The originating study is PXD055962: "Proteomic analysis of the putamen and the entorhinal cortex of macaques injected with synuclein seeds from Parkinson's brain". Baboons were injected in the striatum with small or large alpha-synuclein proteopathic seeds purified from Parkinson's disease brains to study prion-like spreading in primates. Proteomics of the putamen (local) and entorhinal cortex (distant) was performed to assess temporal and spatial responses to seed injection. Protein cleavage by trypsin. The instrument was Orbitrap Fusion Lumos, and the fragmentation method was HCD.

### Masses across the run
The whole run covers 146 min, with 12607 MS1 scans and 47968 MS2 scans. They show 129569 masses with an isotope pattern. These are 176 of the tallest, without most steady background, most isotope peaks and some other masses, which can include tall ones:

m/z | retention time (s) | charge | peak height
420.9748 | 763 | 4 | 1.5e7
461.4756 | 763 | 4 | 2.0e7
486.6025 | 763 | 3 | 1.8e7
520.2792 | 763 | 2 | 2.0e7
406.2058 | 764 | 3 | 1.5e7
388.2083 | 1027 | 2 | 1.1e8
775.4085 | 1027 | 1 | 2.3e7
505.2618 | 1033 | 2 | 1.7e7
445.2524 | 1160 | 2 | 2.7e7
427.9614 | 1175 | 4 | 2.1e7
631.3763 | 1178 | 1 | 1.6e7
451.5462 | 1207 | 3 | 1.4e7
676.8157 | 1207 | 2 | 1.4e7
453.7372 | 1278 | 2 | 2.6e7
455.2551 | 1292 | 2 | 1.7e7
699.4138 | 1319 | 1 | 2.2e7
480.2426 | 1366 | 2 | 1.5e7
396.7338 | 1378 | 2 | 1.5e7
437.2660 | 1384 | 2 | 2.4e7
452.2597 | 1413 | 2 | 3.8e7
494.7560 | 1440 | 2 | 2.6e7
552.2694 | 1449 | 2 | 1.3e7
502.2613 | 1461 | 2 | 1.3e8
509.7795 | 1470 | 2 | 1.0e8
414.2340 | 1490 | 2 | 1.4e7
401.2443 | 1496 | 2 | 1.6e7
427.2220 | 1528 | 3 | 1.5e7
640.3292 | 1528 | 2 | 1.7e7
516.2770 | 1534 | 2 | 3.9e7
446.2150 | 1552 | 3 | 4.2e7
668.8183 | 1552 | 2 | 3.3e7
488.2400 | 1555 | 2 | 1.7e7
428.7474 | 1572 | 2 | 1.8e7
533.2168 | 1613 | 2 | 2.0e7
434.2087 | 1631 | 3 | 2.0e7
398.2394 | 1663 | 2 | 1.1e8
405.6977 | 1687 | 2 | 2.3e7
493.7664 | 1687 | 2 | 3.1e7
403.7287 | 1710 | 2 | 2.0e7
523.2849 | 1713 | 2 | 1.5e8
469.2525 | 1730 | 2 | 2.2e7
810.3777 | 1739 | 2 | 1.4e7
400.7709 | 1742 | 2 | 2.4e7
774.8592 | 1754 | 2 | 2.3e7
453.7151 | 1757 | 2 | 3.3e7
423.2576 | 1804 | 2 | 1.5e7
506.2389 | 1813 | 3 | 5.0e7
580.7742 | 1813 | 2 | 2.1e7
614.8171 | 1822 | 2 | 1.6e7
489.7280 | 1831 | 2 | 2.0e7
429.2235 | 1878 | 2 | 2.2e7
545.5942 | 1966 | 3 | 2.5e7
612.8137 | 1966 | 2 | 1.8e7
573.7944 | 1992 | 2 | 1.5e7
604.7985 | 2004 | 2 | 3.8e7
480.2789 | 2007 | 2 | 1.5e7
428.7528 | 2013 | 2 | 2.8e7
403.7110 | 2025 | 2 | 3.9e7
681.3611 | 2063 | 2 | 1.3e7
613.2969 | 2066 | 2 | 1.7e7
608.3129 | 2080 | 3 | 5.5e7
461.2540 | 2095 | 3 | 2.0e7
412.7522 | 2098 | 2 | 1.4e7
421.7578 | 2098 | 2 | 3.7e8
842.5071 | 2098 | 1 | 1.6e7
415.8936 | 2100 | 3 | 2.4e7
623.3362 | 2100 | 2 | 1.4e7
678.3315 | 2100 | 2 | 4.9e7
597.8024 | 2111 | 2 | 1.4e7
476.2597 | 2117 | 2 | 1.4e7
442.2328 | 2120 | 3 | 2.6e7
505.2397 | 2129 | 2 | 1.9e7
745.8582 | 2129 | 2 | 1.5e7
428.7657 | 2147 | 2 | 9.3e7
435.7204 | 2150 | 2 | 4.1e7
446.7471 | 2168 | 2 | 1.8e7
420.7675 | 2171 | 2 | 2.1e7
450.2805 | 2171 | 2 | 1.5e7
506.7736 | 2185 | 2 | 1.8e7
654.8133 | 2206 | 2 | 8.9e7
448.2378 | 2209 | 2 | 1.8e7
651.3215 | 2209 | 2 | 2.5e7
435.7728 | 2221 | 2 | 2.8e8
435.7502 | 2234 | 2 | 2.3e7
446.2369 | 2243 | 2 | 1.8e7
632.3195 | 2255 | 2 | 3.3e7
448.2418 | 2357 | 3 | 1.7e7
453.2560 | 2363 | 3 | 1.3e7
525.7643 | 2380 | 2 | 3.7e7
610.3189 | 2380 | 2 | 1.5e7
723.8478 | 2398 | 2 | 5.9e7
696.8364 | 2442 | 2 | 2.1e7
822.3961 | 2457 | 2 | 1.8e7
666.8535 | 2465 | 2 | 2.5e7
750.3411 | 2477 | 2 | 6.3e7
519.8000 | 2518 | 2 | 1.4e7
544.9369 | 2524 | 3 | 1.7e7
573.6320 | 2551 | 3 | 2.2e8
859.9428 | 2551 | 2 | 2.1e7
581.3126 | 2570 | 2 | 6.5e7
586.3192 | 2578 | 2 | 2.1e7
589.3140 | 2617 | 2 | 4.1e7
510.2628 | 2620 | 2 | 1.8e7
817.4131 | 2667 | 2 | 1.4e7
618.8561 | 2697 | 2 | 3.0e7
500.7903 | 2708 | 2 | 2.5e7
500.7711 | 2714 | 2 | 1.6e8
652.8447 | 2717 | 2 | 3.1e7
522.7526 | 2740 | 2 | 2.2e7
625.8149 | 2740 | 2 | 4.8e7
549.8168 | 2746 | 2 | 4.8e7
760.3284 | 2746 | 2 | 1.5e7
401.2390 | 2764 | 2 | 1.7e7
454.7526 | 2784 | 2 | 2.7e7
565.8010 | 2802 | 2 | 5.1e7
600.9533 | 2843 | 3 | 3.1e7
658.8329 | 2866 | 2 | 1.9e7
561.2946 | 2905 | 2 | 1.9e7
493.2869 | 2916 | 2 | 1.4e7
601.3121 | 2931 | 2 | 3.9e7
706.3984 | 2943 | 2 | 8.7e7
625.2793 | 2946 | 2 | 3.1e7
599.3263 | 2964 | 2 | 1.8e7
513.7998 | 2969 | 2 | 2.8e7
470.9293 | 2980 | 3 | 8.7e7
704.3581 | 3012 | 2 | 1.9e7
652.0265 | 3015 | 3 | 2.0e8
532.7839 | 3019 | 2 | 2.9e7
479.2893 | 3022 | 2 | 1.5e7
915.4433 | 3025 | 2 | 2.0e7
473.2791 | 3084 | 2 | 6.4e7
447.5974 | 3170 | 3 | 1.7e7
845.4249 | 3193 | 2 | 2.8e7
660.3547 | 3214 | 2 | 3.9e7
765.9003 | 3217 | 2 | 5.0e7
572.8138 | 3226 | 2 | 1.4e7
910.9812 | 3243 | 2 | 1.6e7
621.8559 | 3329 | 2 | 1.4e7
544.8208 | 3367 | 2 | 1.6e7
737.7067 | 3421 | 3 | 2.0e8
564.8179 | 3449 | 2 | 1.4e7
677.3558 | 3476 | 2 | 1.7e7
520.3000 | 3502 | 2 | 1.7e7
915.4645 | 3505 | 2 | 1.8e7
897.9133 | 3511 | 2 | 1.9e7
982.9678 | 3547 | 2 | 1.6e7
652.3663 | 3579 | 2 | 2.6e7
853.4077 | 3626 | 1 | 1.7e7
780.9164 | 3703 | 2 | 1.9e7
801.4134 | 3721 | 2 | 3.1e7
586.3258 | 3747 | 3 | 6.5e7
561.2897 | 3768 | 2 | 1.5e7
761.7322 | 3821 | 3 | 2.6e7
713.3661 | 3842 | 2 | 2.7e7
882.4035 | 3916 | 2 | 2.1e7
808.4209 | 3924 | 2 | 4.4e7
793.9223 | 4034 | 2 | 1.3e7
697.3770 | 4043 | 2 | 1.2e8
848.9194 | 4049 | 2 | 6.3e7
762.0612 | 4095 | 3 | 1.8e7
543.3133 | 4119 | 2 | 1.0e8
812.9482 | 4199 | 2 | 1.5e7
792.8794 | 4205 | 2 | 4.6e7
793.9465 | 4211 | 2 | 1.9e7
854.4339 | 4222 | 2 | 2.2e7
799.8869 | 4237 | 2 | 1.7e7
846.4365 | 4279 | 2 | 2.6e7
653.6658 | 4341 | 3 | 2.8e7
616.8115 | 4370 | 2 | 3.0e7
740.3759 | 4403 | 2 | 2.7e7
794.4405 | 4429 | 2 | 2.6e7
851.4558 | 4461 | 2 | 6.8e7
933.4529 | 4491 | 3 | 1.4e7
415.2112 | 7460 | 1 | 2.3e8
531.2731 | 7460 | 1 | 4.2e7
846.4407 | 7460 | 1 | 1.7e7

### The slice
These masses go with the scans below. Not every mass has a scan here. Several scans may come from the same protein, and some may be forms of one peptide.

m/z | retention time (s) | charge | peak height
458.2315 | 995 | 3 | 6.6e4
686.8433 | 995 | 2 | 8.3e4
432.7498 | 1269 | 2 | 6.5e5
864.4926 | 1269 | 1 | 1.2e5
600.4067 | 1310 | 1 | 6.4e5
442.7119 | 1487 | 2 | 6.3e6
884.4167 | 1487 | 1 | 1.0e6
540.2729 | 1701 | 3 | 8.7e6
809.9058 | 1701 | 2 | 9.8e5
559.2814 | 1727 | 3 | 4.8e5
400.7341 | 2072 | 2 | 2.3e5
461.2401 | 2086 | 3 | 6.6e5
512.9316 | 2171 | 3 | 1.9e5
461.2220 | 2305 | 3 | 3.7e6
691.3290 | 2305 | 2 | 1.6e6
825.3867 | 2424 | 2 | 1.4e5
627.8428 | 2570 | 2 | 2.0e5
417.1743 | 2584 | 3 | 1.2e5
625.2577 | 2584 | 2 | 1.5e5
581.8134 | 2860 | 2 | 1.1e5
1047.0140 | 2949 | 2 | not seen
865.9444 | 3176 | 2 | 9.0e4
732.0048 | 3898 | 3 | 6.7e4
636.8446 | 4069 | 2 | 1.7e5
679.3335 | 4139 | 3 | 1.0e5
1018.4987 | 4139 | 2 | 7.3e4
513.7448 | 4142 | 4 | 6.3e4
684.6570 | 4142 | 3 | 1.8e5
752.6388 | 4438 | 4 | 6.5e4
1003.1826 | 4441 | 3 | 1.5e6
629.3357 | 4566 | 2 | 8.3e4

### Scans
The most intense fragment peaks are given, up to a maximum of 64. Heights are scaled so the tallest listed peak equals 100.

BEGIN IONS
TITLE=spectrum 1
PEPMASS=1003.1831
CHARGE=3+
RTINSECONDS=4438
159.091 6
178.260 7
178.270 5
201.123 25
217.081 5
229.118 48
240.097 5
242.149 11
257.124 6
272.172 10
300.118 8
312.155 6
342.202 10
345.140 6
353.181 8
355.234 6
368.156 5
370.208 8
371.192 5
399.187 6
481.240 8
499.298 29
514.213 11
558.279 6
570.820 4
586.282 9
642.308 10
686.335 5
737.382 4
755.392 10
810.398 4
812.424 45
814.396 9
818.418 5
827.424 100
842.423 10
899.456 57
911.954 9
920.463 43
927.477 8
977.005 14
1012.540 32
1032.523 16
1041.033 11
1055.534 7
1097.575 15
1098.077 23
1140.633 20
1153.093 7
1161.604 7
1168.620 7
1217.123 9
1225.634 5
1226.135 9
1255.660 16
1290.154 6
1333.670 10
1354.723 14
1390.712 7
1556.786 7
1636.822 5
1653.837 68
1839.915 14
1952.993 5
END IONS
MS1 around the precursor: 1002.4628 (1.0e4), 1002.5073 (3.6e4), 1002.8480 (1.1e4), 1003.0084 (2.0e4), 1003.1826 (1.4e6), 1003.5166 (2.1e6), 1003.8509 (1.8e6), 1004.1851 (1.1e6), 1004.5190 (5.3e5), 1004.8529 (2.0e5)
Best match: VELSEQQLQLWPSDVDKLSPTDNLPR (99%)
Fragment assignments:
imm(W) 159.09
a2 201.12
internal SE 217.08
b2 229.12
internal QL 242.15
internal QQ 257.12
y2 272.17
internal PSD 300.12
b3 342.20
internal SEQ 345.14
internal LQL 355.23
internal QQL 370.21
internal PSDV 399.19
y4 499.30
internal PSDVD 514.21
b5 558.28
y10++ 570.82
internal PSDVDK 642.31
b6 686.34
y7 812.42
b7 814.40
y15-H2O++ 818.42
y15++ 827.42
y8 899.46
y16-NH3++ 911.95
y16++ 920.46
b8 927.48
y17++ 977.01
y9 1012.54
y18-NH3++ 1032.52
y18++ 1041.03
b9 1055.53
y19++ 1097.58
y19++ M+1 1098.08
y10 1140.63
y20-NH3++ 1153.09
y20++ 1161.60
b10 1168.62
y21-NH3++ 1217.12
y21++ 1225.63
y21++ M+1 1226.14
y11 1255.66
y22++ 1290.15
y23++ 1333.67
y14 1556.79
y15-NH3 1636.82
y16 1839.92
y17 1952.99

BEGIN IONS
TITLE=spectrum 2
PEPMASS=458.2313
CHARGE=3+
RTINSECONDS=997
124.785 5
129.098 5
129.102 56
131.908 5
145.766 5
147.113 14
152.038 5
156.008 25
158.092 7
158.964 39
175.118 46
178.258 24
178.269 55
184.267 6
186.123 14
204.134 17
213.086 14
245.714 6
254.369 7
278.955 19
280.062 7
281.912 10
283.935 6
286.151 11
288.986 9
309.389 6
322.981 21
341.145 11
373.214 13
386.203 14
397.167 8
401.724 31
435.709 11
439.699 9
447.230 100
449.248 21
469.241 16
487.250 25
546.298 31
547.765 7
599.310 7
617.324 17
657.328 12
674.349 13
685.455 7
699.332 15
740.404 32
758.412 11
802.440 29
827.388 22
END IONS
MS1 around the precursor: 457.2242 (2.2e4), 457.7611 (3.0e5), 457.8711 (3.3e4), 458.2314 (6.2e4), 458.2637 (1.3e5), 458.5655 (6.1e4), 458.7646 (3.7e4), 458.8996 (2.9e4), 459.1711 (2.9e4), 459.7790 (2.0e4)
Best match: KQETPDQVGSQR (99%)
Fragment assignments:
y1-NH3 158.09
y1 175.12
y2-NH3 286.15
internal PDQ 341.15
b3 386.20
y4 447.23
b4-H2O 469.24
b4 487.25
y5 546.30
y6-NH3 657.33
b6 699.33
b7 827.39

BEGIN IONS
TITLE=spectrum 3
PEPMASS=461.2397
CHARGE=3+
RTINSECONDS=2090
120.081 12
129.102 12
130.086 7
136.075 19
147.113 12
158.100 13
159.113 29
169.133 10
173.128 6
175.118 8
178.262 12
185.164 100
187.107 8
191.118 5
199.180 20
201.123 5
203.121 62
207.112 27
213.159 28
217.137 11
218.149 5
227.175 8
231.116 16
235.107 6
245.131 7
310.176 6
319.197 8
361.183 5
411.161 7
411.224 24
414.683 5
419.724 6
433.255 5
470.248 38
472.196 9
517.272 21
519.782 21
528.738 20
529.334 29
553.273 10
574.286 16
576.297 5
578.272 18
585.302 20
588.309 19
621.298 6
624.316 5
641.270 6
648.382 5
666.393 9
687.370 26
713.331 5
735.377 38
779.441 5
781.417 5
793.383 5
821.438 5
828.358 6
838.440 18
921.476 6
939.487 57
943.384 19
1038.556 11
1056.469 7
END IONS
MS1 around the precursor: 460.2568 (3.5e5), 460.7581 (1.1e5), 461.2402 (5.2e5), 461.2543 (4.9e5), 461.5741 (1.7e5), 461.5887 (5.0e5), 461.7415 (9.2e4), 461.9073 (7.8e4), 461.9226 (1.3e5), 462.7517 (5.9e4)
Best match: ILVLDDTNHE[Carbamidomethyl]R (30%) or ILVLDDTNH[Carbamidomethyl]ER (10%)
Fragment assignments, assuming the first:
y1 175.12
a2 199.18
b2 227.18
y2 361.18
y6++ 414.68
y7++ 472.20
y8++ 528.74
y9++ 578.27
y5 713.33
y6 828.36
y7 943.38
y8 1056.47

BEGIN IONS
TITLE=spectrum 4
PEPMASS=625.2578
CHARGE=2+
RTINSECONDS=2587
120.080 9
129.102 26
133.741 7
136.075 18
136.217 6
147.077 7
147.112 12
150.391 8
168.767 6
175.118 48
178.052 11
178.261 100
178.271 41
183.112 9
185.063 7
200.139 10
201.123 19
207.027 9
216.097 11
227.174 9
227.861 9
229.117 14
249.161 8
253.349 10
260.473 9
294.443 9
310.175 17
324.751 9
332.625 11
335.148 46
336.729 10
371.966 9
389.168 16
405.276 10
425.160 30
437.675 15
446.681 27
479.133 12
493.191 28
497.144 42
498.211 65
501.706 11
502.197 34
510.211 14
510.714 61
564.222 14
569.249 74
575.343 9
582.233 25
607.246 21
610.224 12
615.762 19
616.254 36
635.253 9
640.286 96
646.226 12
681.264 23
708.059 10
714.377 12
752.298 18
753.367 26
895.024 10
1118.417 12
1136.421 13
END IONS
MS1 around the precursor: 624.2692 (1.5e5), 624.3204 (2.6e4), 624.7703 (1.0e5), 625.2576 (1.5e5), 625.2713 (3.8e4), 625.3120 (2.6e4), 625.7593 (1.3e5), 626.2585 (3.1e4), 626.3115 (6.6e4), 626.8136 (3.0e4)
Best match: LDEDLAAYC[Carbamidomethyl]R + an aluminium ion in place of three protons (+23.958 Da) (site open) (90%)
Fragment assignments:
imm(Y) 136.08
y1 175.12
a2 201.12
b2 229.12
y2 335.15
b4-H2O 479.13
b4 497.14
y3 498.21
y8-H2O++ 502.20
y4 569.25
a5 582.23
b5 610.22
precursor-H2O++ 616.25
y5 640.29
b6 681.26
b7 752.30
y6 753.37
y9-H2O 1118.42
y9 1136.42

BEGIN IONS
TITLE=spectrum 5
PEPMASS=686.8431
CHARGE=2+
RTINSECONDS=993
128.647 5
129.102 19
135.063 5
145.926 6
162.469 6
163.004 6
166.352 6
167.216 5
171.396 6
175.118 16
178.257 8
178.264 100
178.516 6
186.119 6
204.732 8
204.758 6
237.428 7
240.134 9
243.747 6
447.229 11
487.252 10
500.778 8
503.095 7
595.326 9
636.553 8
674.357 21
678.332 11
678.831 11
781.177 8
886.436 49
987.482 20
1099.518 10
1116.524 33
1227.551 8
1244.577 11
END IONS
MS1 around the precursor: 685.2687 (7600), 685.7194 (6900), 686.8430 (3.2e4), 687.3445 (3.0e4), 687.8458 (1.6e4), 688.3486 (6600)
The same neutral mass as scan 2, at another charge and at about the same time. The peaks in common include that scan's b4, y1 and y4.
Best match: KQETPDQVGSQR (99%)
Fragment assignments:
y1 175.12
b2-NH3 240.13
y4 447.23
b4 487.25
y6 674.36
precursor-NH3++ 678.33
precursor-NH3++ M+1 678.83
y8 886.44
y9 987.48
y10 1116.52
y11-NH3 1227.55
y11 1244.58

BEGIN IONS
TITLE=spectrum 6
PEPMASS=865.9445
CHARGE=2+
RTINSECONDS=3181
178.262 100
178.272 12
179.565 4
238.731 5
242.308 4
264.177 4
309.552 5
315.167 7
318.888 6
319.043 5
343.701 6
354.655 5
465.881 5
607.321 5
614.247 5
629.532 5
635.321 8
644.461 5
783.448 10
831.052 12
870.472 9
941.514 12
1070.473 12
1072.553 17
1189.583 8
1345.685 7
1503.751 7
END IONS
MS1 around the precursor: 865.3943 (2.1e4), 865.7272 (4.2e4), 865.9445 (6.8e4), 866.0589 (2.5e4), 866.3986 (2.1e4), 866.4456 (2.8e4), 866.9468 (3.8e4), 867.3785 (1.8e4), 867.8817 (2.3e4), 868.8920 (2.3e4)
Best match: SNIASSVMASPGGLNAVR (90%)
Fragment assignments:
b3 315.17
y8 783.45
y9 870.47
y10 941.51
y11 1072.55
y14 1345.69

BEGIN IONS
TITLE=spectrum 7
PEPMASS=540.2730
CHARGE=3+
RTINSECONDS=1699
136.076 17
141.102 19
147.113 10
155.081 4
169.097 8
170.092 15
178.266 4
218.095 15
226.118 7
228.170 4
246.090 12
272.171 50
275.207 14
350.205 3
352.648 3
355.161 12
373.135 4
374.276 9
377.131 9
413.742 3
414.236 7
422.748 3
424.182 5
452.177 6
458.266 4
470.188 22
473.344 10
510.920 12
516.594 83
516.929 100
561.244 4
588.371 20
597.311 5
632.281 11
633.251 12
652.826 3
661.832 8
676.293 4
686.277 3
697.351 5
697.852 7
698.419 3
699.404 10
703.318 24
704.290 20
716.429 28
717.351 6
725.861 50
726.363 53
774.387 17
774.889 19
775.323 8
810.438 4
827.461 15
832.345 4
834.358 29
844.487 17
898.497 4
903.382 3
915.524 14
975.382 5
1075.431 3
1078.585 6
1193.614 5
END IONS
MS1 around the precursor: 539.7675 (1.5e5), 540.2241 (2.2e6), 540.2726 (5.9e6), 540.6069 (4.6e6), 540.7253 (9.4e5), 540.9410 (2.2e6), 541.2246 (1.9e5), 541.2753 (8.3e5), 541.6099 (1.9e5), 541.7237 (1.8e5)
Best match: APGAEDYAQQDVVKK (99%)
Fragment assignments:
imm(Y) 136.08
a2 141.10
y1 147.11
internal PG 155.08
b2 169.10
b3 226.12
internal VK 228.17
y2 275.21
y6-NH3++ 350.21
internal PGAE 355.16
internal GAED 373.14
y3 374.28
y7-H2O++ 413.74
y7-NH3++ 414.24
y7++ 422.75
y8++ 458.27
internal PGAED 470.19
y4 473.34
y14+++ 516.59
y14+++ M+1 516.93
y5 588.37
y10++ 597.31
internal PGAEDY 633.25
y11-H2O++ 652.83
y11++ 661.83
a7 676.29
b7-H2O 686.28
y12++ 697.35
y12++ M+1 697.85
y6-H2O 698.42
y6-NH3 699.40
b7 704.29
y6 716.43
y13-NH3++ 717.35
y13++ 725.86
y13++ M+1 726.36
y14++ 774.39
y14++ M+1 774.89
b8 775.32
y7-NH3 827.46
y7 844.49
y8-NH3 898.50
b9 903.38
y8 915.52
y9 1078.59
y10 1193.61

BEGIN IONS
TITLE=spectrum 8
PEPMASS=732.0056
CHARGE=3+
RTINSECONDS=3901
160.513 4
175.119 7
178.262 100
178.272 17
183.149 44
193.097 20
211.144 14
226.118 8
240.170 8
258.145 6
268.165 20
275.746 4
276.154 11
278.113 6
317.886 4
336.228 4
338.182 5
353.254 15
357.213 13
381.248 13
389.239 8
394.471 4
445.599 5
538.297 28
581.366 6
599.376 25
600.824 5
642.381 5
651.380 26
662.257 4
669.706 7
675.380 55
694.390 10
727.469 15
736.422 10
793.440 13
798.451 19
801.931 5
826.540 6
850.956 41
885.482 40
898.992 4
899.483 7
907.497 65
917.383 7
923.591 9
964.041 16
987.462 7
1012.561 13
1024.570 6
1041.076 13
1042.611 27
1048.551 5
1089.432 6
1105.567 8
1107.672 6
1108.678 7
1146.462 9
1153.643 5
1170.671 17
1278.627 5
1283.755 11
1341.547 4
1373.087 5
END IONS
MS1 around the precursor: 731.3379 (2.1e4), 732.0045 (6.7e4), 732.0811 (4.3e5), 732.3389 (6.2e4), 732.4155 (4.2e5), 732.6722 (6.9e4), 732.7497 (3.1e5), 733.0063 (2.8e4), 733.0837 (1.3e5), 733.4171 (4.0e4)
Best match: GYGIC[Carbamidomethyl]HGTAGN[Deamidated]GYSFLSLYR (95%)
Fragment assignments:
y1 175.12
a2 193.10
b3 278.11
y2 338.18
y4 538.30
y5 651.38
y6 798.45
y7 885.48
y18++ 987.46
y8 1048.55
b11 1089.43
y9 1105.57
b12 1146.46

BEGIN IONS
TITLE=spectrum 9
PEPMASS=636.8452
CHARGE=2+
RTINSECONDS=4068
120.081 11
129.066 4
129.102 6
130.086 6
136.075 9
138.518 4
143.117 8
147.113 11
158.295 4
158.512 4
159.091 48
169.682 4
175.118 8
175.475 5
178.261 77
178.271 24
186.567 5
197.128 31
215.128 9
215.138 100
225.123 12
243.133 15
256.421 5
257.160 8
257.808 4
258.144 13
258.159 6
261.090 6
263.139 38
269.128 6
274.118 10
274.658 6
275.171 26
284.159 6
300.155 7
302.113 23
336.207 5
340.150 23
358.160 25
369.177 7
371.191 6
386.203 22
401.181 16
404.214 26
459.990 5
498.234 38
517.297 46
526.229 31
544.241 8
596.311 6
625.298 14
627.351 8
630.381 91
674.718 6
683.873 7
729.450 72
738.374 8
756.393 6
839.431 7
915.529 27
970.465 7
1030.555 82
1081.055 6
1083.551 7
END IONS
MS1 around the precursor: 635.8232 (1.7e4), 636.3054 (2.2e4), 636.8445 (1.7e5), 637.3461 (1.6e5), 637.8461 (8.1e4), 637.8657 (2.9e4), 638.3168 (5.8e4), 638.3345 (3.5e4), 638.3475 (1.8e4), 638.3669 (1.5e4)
Best match: EIDWVLLEQK (99%)
Fragment assignments:
y1-H2O 129.10
y1-NH3 130.09
y1 147.11
imm(W) 159.09
a2 215.14
b2-H2O 225.12
b2 243.13
y2-H2O 257.16
y2-NH3 258.14
internal DW-CO 274.12
y2 275.17
internal DW 302.11
b3-H2O 340.15
b3 358.16
internal LEQ 371.19
y3-H2O 386.20
internal DWV 401.18
y3 404.21
y4 517.30
b4-H2O 526.23
b4 544.24
b5-H2O 625.30
y5 630.38
y6 729.45
b6-H2O 738.37
b6 756.39
y7 915.53
y8 1030.56

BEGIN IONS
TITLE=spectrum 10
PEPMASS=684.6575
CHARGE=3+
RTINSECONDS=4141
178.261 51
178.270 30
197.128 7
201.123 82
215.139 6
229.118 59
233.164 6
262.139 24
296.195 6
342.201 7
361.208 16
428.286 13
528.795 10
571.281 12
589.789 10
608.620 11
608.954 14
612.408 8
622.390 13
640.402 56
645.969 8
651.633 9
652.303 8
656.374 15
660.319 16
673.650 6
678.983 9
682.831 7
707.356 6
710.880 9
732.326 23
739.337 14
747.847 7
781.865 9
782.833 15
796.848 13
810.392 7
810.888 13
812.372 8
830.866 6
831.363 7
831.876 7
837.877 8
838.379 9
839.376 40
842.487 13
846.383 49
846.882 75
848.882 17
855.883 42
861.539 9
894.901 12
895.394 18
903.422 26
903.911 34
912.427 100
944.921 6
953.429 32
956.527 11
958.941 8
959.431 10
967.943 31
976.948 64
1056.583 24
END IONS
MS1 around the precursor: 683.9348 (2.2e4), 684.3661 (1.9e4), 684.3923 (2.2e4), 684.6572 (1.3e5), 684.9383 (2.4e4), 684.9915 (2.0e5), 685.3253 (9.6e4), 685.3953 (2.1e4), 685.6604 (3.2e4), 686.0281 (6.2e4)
Against scan 1, this peptide measures about 955.58 Da lighter. Shared peaks include scan 1's b2 and b3. Moved by the same mass, divided by the ion's charge: that scan's y22++ to 812.37 (y13++ here), y23++ to 855.88 (y14++ here).
Best match: VELSEQQLQLWPSDVDK and a calcium ion in place of two protons (+37.947 Da), position not fixed by the fragments (90%)
Fragment assignments:
a2 201.12
b2 229.12
y2 262.14
b3 342.20
y3 361.21
y15+++ 608.62
y15+++ M+1 608.95
y16+++ 651.63
y6 660.32
precursor-NH3+++ 678.98
y13++ 812.37
y14-H2O++ 846.88
y14++ 855.88
y15-H2O++ 903.42
y15-NH3++ 903.91
y15++ 912.43
y16-H2O++ 967.94
y16++ 976.95

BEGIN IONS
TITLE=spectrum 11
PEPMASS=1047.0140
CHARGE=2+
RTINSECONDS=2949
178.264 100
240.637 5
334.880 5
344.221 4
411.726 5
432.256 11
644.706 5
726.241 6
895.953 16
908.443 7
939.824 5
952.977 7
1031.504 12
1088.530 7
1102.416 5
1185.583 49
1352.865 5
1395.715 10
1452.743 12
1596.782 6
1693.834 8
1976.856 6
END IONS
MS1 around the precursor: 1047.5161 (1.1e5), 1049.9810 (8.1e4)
Best match: STGGPPGSGPLPGPPSLSSGSGSR (90%)
Fragment assignments:
y20++ 895.95
b11 908.44
y22++ 952.98
y11 1031.50
y12 1088.53
y13 1185.58
y15 1395.72
y16 1452.74
y18 1596.78
y19 1693.83

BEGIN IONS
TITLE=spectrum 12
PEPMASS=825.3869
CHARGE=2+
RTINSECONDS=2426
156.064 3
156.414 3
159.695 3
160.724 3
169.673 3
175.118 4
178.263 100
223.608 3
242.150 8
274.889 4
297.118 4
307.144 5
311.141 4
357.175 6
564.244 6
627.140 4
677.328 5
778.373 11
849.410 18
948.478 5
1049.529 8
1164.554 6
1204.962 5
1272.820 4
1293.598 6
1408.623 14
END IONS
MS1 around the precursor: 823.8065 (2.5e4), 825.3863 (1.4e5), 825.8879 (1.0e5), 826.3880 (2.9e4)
Best match: LQDEDTVATLQEC[Carbamidomethyl]K (99%)
Fragment assignments:
b2 242.15
y2 307.14
b3 357.18
y4 564.24
y5 677.33
y6 778.37
y7 849.41
y8 948.48
y9 1049.53
y10 1164.55
y11 1293.60
y12 1408.62

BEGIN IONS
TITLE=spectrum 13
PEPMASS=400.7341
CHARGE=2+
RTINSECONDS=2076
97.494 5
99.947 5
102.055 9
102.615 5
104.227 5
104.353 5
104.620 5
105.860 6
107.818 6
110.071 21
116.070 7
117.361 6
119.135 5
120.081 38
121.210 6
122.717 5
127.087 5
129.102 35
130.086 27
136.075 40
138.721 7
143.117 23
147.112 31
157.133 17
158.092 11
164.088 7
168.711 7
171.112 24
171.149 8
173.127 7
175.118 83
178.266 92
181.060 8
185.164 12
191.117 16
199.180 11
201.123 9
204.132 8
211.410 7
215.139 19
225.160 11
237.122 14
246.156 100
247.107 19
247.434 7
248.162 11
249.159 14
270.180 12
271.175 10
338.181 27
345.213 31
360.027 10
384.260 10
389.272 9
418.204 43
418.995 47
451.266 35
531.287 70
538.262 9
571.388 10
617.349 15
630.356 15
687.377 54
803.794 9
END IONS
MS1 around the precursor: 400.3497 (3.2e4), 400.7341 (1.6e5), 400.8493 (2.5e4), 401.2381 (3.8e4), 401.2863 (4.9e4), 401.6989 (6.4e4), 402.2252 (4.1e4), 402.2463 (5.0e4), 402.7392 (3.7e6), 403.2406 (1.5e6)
Best match: LGVLGDAR (99%)
Fragment assignments:
a2 143.12
y1-NH3 158.09
b2 171.11
y1 175.12
y2 246.16
b3 270.18
y4 418.20
y5 531.29
y6 630.36
y7 687.38

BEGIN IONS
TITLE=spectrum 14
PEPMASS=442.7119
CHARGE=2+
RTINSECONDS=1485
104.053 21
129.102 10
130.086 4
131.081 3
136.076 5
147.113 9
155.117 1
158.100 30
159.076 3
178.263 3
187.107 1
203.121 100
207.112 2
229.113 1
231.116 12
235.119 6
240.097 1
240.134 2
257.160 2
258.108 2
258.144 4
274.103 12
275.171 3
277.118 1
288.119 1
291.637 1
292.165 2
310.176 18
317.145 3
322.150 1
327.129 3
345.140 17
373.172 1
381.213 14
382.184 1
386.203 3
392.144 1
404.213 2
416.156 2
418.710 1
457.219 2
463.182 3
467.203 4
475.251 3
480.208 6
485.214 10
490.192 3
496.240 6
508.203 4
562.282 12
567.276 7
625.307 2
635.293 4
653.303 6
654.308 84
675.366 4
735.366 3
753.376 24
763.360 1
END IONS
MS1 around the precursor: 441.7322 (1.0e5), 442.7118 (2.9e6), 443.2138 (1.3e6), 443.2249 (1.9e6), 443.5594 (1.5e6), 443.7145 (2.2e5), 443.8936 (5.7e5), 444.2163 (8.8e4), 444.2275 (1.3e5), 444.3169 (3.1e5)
Best match: MVSADAYK (99%)
Fragment assignments:
imm(M) 104.05
y1-H2O 129.10
y1-NH3 130.09
internal SA-CO 131.08
imm(Y) 136.08
y1 147.11
internal SA 159.08
internal VS 187.11
a2 203.12
b2 231.12
internal VSA-H2O 240.13
internal ADA 258.11
internal VSA 258.14
internal SAD 274.10
y2-H2O 292.17
y2 310.18
internal SADA 345.14
internal VSAD 373.17
y3 381.21
y4 496.24
y5 567.28
y6 654.31
y7-H2O 735.37
y7 753.38
Probable co-eluting peptide: PHSYPALSAEQK, charge 3, m/z 443.23; its peaks: b2 235.12, y2 275.17, b3 322.15, y3 404.21, y4 475.25, b4 485.21, y5 562.28, b6 653.30, y6 675.37

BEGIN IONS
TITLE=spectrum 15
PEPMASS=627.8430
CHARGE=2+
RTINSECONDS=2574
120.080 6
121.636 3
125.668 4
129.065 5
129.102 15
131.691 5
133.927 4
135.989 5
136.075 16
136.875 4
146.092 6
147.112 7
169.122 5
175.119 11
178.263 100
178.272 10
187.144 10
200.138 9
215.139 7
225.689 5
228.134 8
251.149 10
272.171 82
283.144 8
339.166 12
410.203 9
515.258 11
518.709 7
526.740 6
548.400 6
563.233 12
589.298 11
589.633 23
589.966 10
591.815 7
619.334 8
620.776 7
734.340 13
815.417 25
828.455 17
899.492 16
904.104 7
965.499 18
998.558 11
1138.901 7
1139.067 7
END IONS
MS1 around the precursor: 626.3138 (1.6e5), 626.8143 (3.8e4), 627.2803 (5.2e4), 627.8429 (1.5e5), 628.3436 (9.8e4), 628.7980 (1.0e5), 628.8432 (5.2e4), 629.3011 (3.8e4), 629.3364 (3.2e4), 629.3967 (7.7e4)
Best match: QQVASLIGADPR (99%)
Fragment assignments:
y1 175.12
y2 272.17
b3-NH3 339.17
b4-NH3 410.20
y5 515.26
precursor-NH3++ 619.33
y8 828.46
y9 899.49
b10-H2O 965.50
y10 998.56

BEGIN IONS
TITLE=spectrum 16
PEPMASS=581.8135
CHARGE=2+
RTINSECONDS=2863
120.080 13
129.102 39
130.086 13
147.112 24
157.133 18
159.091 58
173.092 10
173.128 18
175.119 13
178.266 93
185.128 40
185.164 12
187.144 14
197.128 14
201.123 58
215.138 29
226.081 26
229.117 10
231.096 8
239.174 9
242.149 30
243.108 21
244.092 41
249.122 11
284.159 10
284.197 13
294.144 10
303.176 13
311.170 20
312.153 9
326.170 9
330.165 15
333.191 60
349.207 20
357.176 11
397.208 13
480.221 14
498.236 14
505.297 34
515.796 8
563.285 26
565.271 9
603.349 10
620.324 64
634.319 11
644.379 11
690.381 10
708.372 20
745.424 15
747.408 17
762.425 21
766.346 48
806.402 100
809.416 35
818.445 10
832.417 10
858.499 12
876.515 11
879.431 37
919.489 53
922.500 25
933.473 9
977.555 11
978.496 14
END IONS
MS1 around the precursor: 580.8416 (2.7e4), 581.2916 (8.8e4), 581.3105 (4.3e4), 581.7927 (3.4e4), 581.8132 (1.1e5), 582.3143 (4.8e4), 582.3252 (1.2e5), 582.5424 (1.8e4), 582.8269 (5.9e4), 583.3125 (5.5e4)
Best match: LAVISNFDQR (99%)
Fragment assignments:
imm(F) 120.08
a2 157.13
y1 175.12
b2 185.13
b3 284.20
y2 303.18
y4 565.27
b7 745.42
y6 766.35
y7 879.43
y8 978.50
Probable co-eluting peptide: ENIWDGVTTK, charge 2, m/z 581.79; its peaks: y1 147.11, b2 244.09, y3 349.21, b3 357.18, y5 505.30, y6 620.32, y7 806.40, y8 919.49

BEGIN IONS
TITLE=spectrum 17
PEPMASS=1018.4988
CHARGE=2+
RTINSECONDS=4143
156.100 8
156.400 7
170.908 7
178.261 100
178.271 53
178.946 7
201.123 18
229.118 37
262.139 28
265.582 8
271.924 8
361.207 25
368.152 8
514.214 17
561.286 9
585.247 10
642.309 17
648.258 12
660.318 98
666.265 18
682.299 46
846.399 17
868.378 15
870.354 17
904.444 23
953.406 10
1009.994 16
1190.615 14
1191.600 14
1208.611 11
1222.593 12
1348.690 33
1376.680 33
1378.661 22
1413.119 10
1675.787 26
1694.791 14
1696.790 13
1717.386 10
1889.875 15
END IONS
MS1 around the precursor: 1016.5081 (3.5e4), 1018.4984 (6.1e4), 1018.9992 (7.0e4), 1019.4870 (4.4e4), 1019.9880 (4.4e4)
Relative to scan 10, the neutral mass is about 15.97 Da lighter. Shared peaks include scan 10's b2, y2 and y3. Moved by the same mass, divided by the ion's charge: scan 10's y15++ to 904.44.
Best match: VELSEQQLQLWPSDVDK with a sodium ion in place of a proton (+21.982 Da) (unlocalised) (90%)
Fragment assignments:
a2 201.12
b2 229.12
y2 262.14
y3 361.21
y5 585.25
y6 682.30
y7 868.38
y15++ 904.44
precursor-NH3++ 1009.99
y10 1222.59
b14 1675.79
y14 1694.79
b16 1889.88

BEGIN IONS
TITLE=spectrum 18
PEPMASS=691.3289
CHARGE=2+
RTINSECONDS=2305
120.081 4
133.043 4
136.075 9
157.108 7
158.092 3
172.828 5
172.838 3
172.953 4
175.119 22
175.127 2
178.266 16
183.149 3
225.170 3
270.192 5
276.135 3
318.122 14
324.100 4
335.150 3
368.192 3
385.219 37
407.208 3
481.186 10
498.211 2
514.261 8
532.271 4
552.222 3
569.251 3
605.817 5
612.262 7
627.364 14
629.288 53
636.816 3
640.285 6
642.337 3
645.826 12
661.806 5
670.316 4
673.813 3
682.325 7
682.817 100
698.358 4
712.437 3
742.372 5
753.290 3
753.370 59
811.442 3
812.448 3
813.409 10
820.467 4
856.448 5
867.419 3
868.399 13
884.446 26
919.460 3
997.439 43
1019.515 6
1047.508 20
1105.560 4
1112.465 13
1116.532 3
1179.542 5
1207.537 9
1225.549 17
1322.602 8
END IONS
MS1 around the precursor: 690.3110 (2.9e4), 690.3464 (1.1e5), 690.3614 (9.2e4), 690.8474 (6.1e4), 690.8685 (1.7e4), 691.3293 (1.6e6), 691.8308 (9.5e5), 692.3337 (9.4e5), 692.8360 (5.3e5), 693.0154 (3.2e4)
Against scan 4, the neutral mass is about 132.14 Da heavier. Shared peaks include scan 4's y1, y2, y3, y4, y5 and y6. Moved by the same mass: scan 4's b4 to 629.29 (b5 here), b5 to 742.37 (b6 here), b6 to 813.41 (b7 here), b7 to 884.45 (b8 here).
Best match: RLDEDLAAYC[Carbamidomethyl]R (99%)
Fragment assignments:
imm(C(cam)) 133.04
imm(Y) 136.08
y1-H2O 157.11
y1-NH3 158.09
y1 175.12
b2 270.19
y2-NH3 318.12
internal YC[Carbamidomethyl] 324.10
y2 335.15
b3-NH3 368.19
b3 385.22
b7++ 407.21
y3-NH3 481.19
y3 498.21
b4 514.26
y4-NH3 552.22
y4 569.25
b5-NH3 612.26
b5 629.29
y5 640.29
precursor-H2O++ 682.33
precursor-NH3++ 682.82
b6 742.37
y6 753.37
b7 813.41
a8 856.45
b8-NH3 867.42
y7 868.40
b8 884.45
y8 997.44
a9 1019.52
b9 1047.51
y9 1112.47
a10 1179.54
b10 1207.54
y10 1225.55

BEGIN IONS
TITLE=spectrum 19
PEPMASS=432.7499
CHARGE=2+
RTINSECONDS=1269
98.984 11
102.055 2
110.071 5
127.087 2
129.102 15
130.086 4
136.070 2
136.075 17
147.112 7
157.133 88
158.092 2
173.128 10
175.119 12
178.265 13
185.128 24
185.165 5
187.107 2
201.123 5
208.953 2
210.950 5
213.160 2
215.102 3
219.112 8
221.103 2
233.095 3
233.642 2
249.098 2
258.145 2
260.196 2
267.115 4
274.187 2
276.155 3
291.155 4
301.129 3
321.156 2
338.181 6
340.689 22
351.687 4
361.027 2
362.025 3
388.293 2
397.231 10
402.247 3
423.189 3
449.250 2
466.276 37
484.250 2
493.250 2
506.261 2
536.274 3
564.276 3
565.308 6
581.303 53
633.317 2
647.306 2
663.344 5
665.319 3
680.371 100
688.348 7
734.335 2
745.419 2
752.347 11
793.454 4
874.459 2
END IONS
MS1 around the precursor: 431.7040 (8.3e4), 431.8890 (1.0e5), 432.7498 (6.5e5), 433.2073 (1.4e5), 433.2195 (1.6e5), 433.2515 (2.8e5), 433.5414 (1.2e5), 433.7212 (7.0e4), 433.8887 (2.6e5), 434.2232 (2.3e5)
Best match: AIVDKYR (99%)
Fragment assignments:
imm(Y) 136.08
a2 157.13
y1-NH3 158.09
y1 175.12
b2 185.13
internal IV-CO 185.17
internal VD-CO 187.11
internal IV 213.16
internal VD 215.10
y4++ 291.16
y2-NH3 321.16
y2 338.18
y5++ 340.69
y6++ 397.23
y3-NH3 449.25
y3 466.28
internal VDKY 506.26
y4-NH3 564.28
y4 581.30
y5-NH3 663.34
y5 680.37
y6 793.45

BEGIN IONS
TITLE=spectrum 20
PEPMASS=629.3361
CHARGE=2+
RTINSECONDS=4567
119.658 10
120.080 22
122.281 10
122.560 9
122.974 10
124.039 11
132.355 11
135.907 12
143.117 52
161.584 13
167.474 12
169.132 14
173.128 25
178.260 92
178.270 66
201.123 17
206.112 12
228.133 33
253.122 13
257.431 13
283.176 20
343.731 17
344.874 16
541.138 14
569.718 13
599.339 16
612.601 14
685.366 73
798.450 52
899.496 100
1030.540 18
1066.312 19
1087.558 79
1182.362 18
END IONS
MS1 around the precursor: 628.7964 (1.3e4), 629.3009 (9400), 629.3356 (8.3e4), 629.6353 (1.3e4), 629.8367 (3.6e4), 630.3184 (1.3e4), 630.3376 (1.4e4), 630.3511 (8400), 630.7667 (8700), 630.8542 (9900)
Best match: AVGHLIPFM[Oxidation]EK (60%)
Fragment assignments:
imm(F) 120.08
a2 143.12
b3 228.13
y8 1030.54
y9 1087.56

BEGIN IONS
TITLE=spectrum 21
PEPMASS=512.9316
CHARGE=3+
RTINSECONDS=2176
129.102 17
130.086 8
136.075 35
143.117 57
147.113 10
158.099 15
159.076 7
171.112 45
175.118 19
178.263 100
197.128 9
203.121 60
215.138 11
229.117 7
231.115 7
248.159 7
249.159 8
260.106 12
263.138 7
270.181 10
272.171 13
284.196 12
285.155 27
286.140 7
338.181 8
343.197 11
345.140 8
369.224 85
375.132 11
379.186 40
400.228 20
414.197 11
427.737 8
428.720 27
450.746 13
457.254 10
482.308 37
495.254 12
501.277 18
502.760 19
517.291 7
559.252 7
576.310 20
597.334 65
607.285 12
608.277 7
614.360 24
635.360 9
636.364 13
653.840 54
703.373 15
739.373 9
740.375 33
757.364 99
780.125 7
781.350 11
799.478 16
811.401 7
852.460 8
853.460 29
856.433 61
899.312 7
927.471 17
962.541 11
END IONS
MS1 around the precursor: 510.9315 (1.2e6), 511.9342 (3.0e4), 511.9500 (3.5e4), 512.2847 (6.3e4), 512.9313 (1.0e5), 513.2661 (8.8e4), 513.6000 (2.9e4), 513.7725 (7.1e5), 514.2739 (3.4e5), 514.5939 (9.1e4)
Compared with scan 14, the neutral mass is about 652.36 Da heavier. The peaks in common include that scan's b2. Shifted by that mass: that scan's y1 to 799.48 (y7 here), y2 to 962.54 (y8 here).
Best match: MVSADAYK[Carbamidomethyl]ITPGAR (90%)
Fragment assignments:
imm(Y) 136.08
y1 175.12
a2 203.12
b2 231.12
internal SADA 345.14
y4 400.23
y5 501.28
y9++ 517.29
y6-NH3 597.33
y6 614.36
y12++ 653.84
y13++ 703.37
y7 799.48
y8 962.54

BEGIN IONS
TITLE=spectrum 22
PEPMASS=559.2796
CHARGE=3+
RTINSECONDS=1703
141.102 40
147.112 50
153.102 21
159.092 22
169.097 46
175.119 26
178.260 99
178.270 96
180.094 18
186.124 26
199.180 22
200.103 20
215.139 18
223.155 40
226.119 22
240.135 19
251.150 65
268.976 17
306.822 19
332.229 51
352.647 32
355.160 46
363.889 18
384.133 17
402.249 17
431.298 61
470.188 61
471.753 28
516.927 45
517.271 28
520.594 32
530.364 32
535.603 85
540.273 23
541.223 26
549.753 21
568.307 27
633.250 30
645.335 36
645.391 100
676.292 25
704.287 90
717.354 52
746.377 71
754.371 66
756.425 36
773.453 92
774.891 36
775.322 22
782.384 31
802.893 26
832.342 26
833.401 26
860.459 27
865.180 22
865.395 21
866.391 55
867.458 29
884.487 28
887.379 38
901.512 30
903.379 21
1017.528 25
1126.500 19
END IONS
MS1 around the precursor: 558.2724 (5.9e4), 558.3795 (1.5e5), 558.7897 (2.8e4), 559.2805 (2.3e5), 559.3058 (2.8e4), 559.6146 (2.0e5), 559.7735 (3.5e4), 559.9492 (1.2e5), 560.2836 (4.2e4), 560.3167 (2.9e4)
Relative to scan 7, the neutral mass is about 57.02 Da heavier. Recurring here: that scan's b2, b3, b7, b8, b9 and y1. Shifted by that mass: scan 7's y2 to 332.23, y3 to 431.30, y4 to 530.36, y5 to 645.39, y6 to 773.45.
Best match: APGAEDYAQQDVVK[Carbamidomethyl]K (85%) or APGAEDYAQQDVVKK[Carbamidomethyl] (5%)
Fragment assignments, assuming the first:
a2 141.10
y1 147.11
b2 169.10
b3 226.12
y2 332.23
internal PGAE 355.16
y3 431.30
internal PGAED 470.19
y4 530.36
y14+++ 535.60
b6 541.22
y9++ 568.31
internal PGAEDY 633.25
y5 645.39
a7 676.29
b7 704.29
y12-NH3++ 717.35
y13++ 754.37
y6-NH3 756.43
y6 773.45
b8 775.32
y14++ 802.89
y7-NH3 884.49
y7 901.51
b9 903.38

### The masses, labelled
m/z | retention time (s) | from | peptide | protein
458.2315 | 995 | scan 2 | KQETPDQVGSQR | PRKCE
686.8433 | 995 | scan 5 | KQETPDQVGSQR | PRKCE
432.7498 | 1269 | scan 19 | AIVDKYR | CNP
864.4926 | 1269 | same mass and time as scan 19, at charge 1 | AIVDKYR | CNP
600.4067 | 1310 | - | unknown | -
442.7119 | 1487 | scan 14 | MVSADAYK | CNP
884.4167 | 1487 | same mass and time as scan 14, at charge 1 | MVSADAYK | CNP
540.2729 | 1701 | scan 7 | APGAEDYAQQDVVKK | CNP
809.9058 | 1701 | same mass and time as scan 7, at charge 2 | APGAEDYAQQDVVKK | CNP
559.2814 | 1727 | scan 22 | APGAEDYAQQDVVK[Carbamidomethyl]K (site uncertain) | CNP
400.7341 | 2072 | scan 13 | LGVLGDAR | AGAP2
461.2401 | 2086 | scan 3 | ILVLDDTNHE[Carbamidomethyl]R (only a guess) | CNP, if the peptide is right
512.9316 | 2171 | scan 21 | MVSADAYK[Carbamidomethyl]ITPGAR | CNP
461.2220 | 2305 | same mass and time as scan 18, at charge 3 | RLDEDLAAYC[Carbamidomethyl]R | CNP
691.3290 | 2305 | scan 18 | RLDEDLAAYC[Carbamidomethyl]R | CNP
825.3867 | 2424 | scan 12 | LQDEDTVATLQEC[Carbamidomethyl]K | CNP
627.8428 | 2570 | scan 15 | QQVASLIGADPR | NFS1
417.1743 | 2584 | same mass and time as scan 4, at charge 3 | LDEDLAAYC[Carbamidomethyl]R plus an aluminium ion in place of three protons (+23.958 Da), site not determined | CNP
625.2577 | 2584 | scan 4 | LDEDLAAYC[Carbamidomethyl]R and an aluminium ion in place of three protons (+23.958 Da), position not fixed by the fragments | CNP
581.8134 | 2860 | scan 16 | LAVISNFDQR | HDHD3
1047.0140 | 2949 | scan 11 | STGGPPGSGPLPGPPSLSSGSGSR | AGAP2
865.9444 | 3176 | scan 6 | SNIASSVMASPGGLNAVR | ANLN
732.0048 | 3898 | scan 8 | GYGIC[Carbamidomethyl]HGTAGN[Deamidated]GYSFLSLYR | LANCL2
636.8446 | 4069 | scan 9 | EIDWVLLEQK | PRKCE
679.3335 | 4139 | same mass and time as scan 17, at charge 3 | VELSEQQLQLWPSDVDK plus a sodium ion in place of a proton (+21.982 Da), site not determined | CNP
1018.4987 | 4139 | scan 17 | VELSEQQLQLWPSDVDK with a sodium ion in place of a proton (+21.982 Da) (unlocalised) | CNP
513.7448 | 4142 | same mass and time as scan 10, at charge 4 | VELSEQQLQLWPSDVDK + a calcium ion in place of two protons (+37.947 Da) (site open) | CNP
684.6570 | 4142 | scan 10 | VELSEQQLQLWPSDVDK and a calcium ion in place of two protons (+37.947 Da), position not fixed by the fragments | CNP
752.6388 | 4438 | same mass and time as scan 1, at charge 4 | VELSEQQLQLWPSDVDKLSPTDNLPR | CNP
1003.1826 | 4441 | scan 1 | VELSEQQLQLWPSDVDKLSPTDNLPR | CNP
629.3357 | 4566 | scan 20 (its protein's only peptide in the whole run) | AVGHLIPFM[Oxidation]EK (uncertain) | MTR, if the peptide is right (rests on one peptide)

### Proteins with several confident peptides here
- Scans 1, 4, 7, 10, 12, 14, 17, 18, 19, 21 and 22: 9 peptides of 2',3'-cyclic-nucleotide 3'-phosphodiesterase (CNP, A0A096P5R1, Papio anubis). These scans cover residues 37-50, 69-75, 80-93, 102-112, 262-276 and 300-325 of its 421 residues. Scan 3 may belong here too.
- Scans 2, 5 and 9: 2 peptides of Protein kinase C epsilon type (PRKCE, A0A8I5NUI2, Papio anubis). These scans cover residues 225-236 and 669-678 of its 736 residues.
- Scans 11 and 13: 2 peptides of Arf-GAP with GTPase, ANK repeat and PH domain-containing protein 2 (AGAP2, A0A096NYF0, Papio anubis). These scans cover residues 355-378 and 409-416 of its 1192 residues.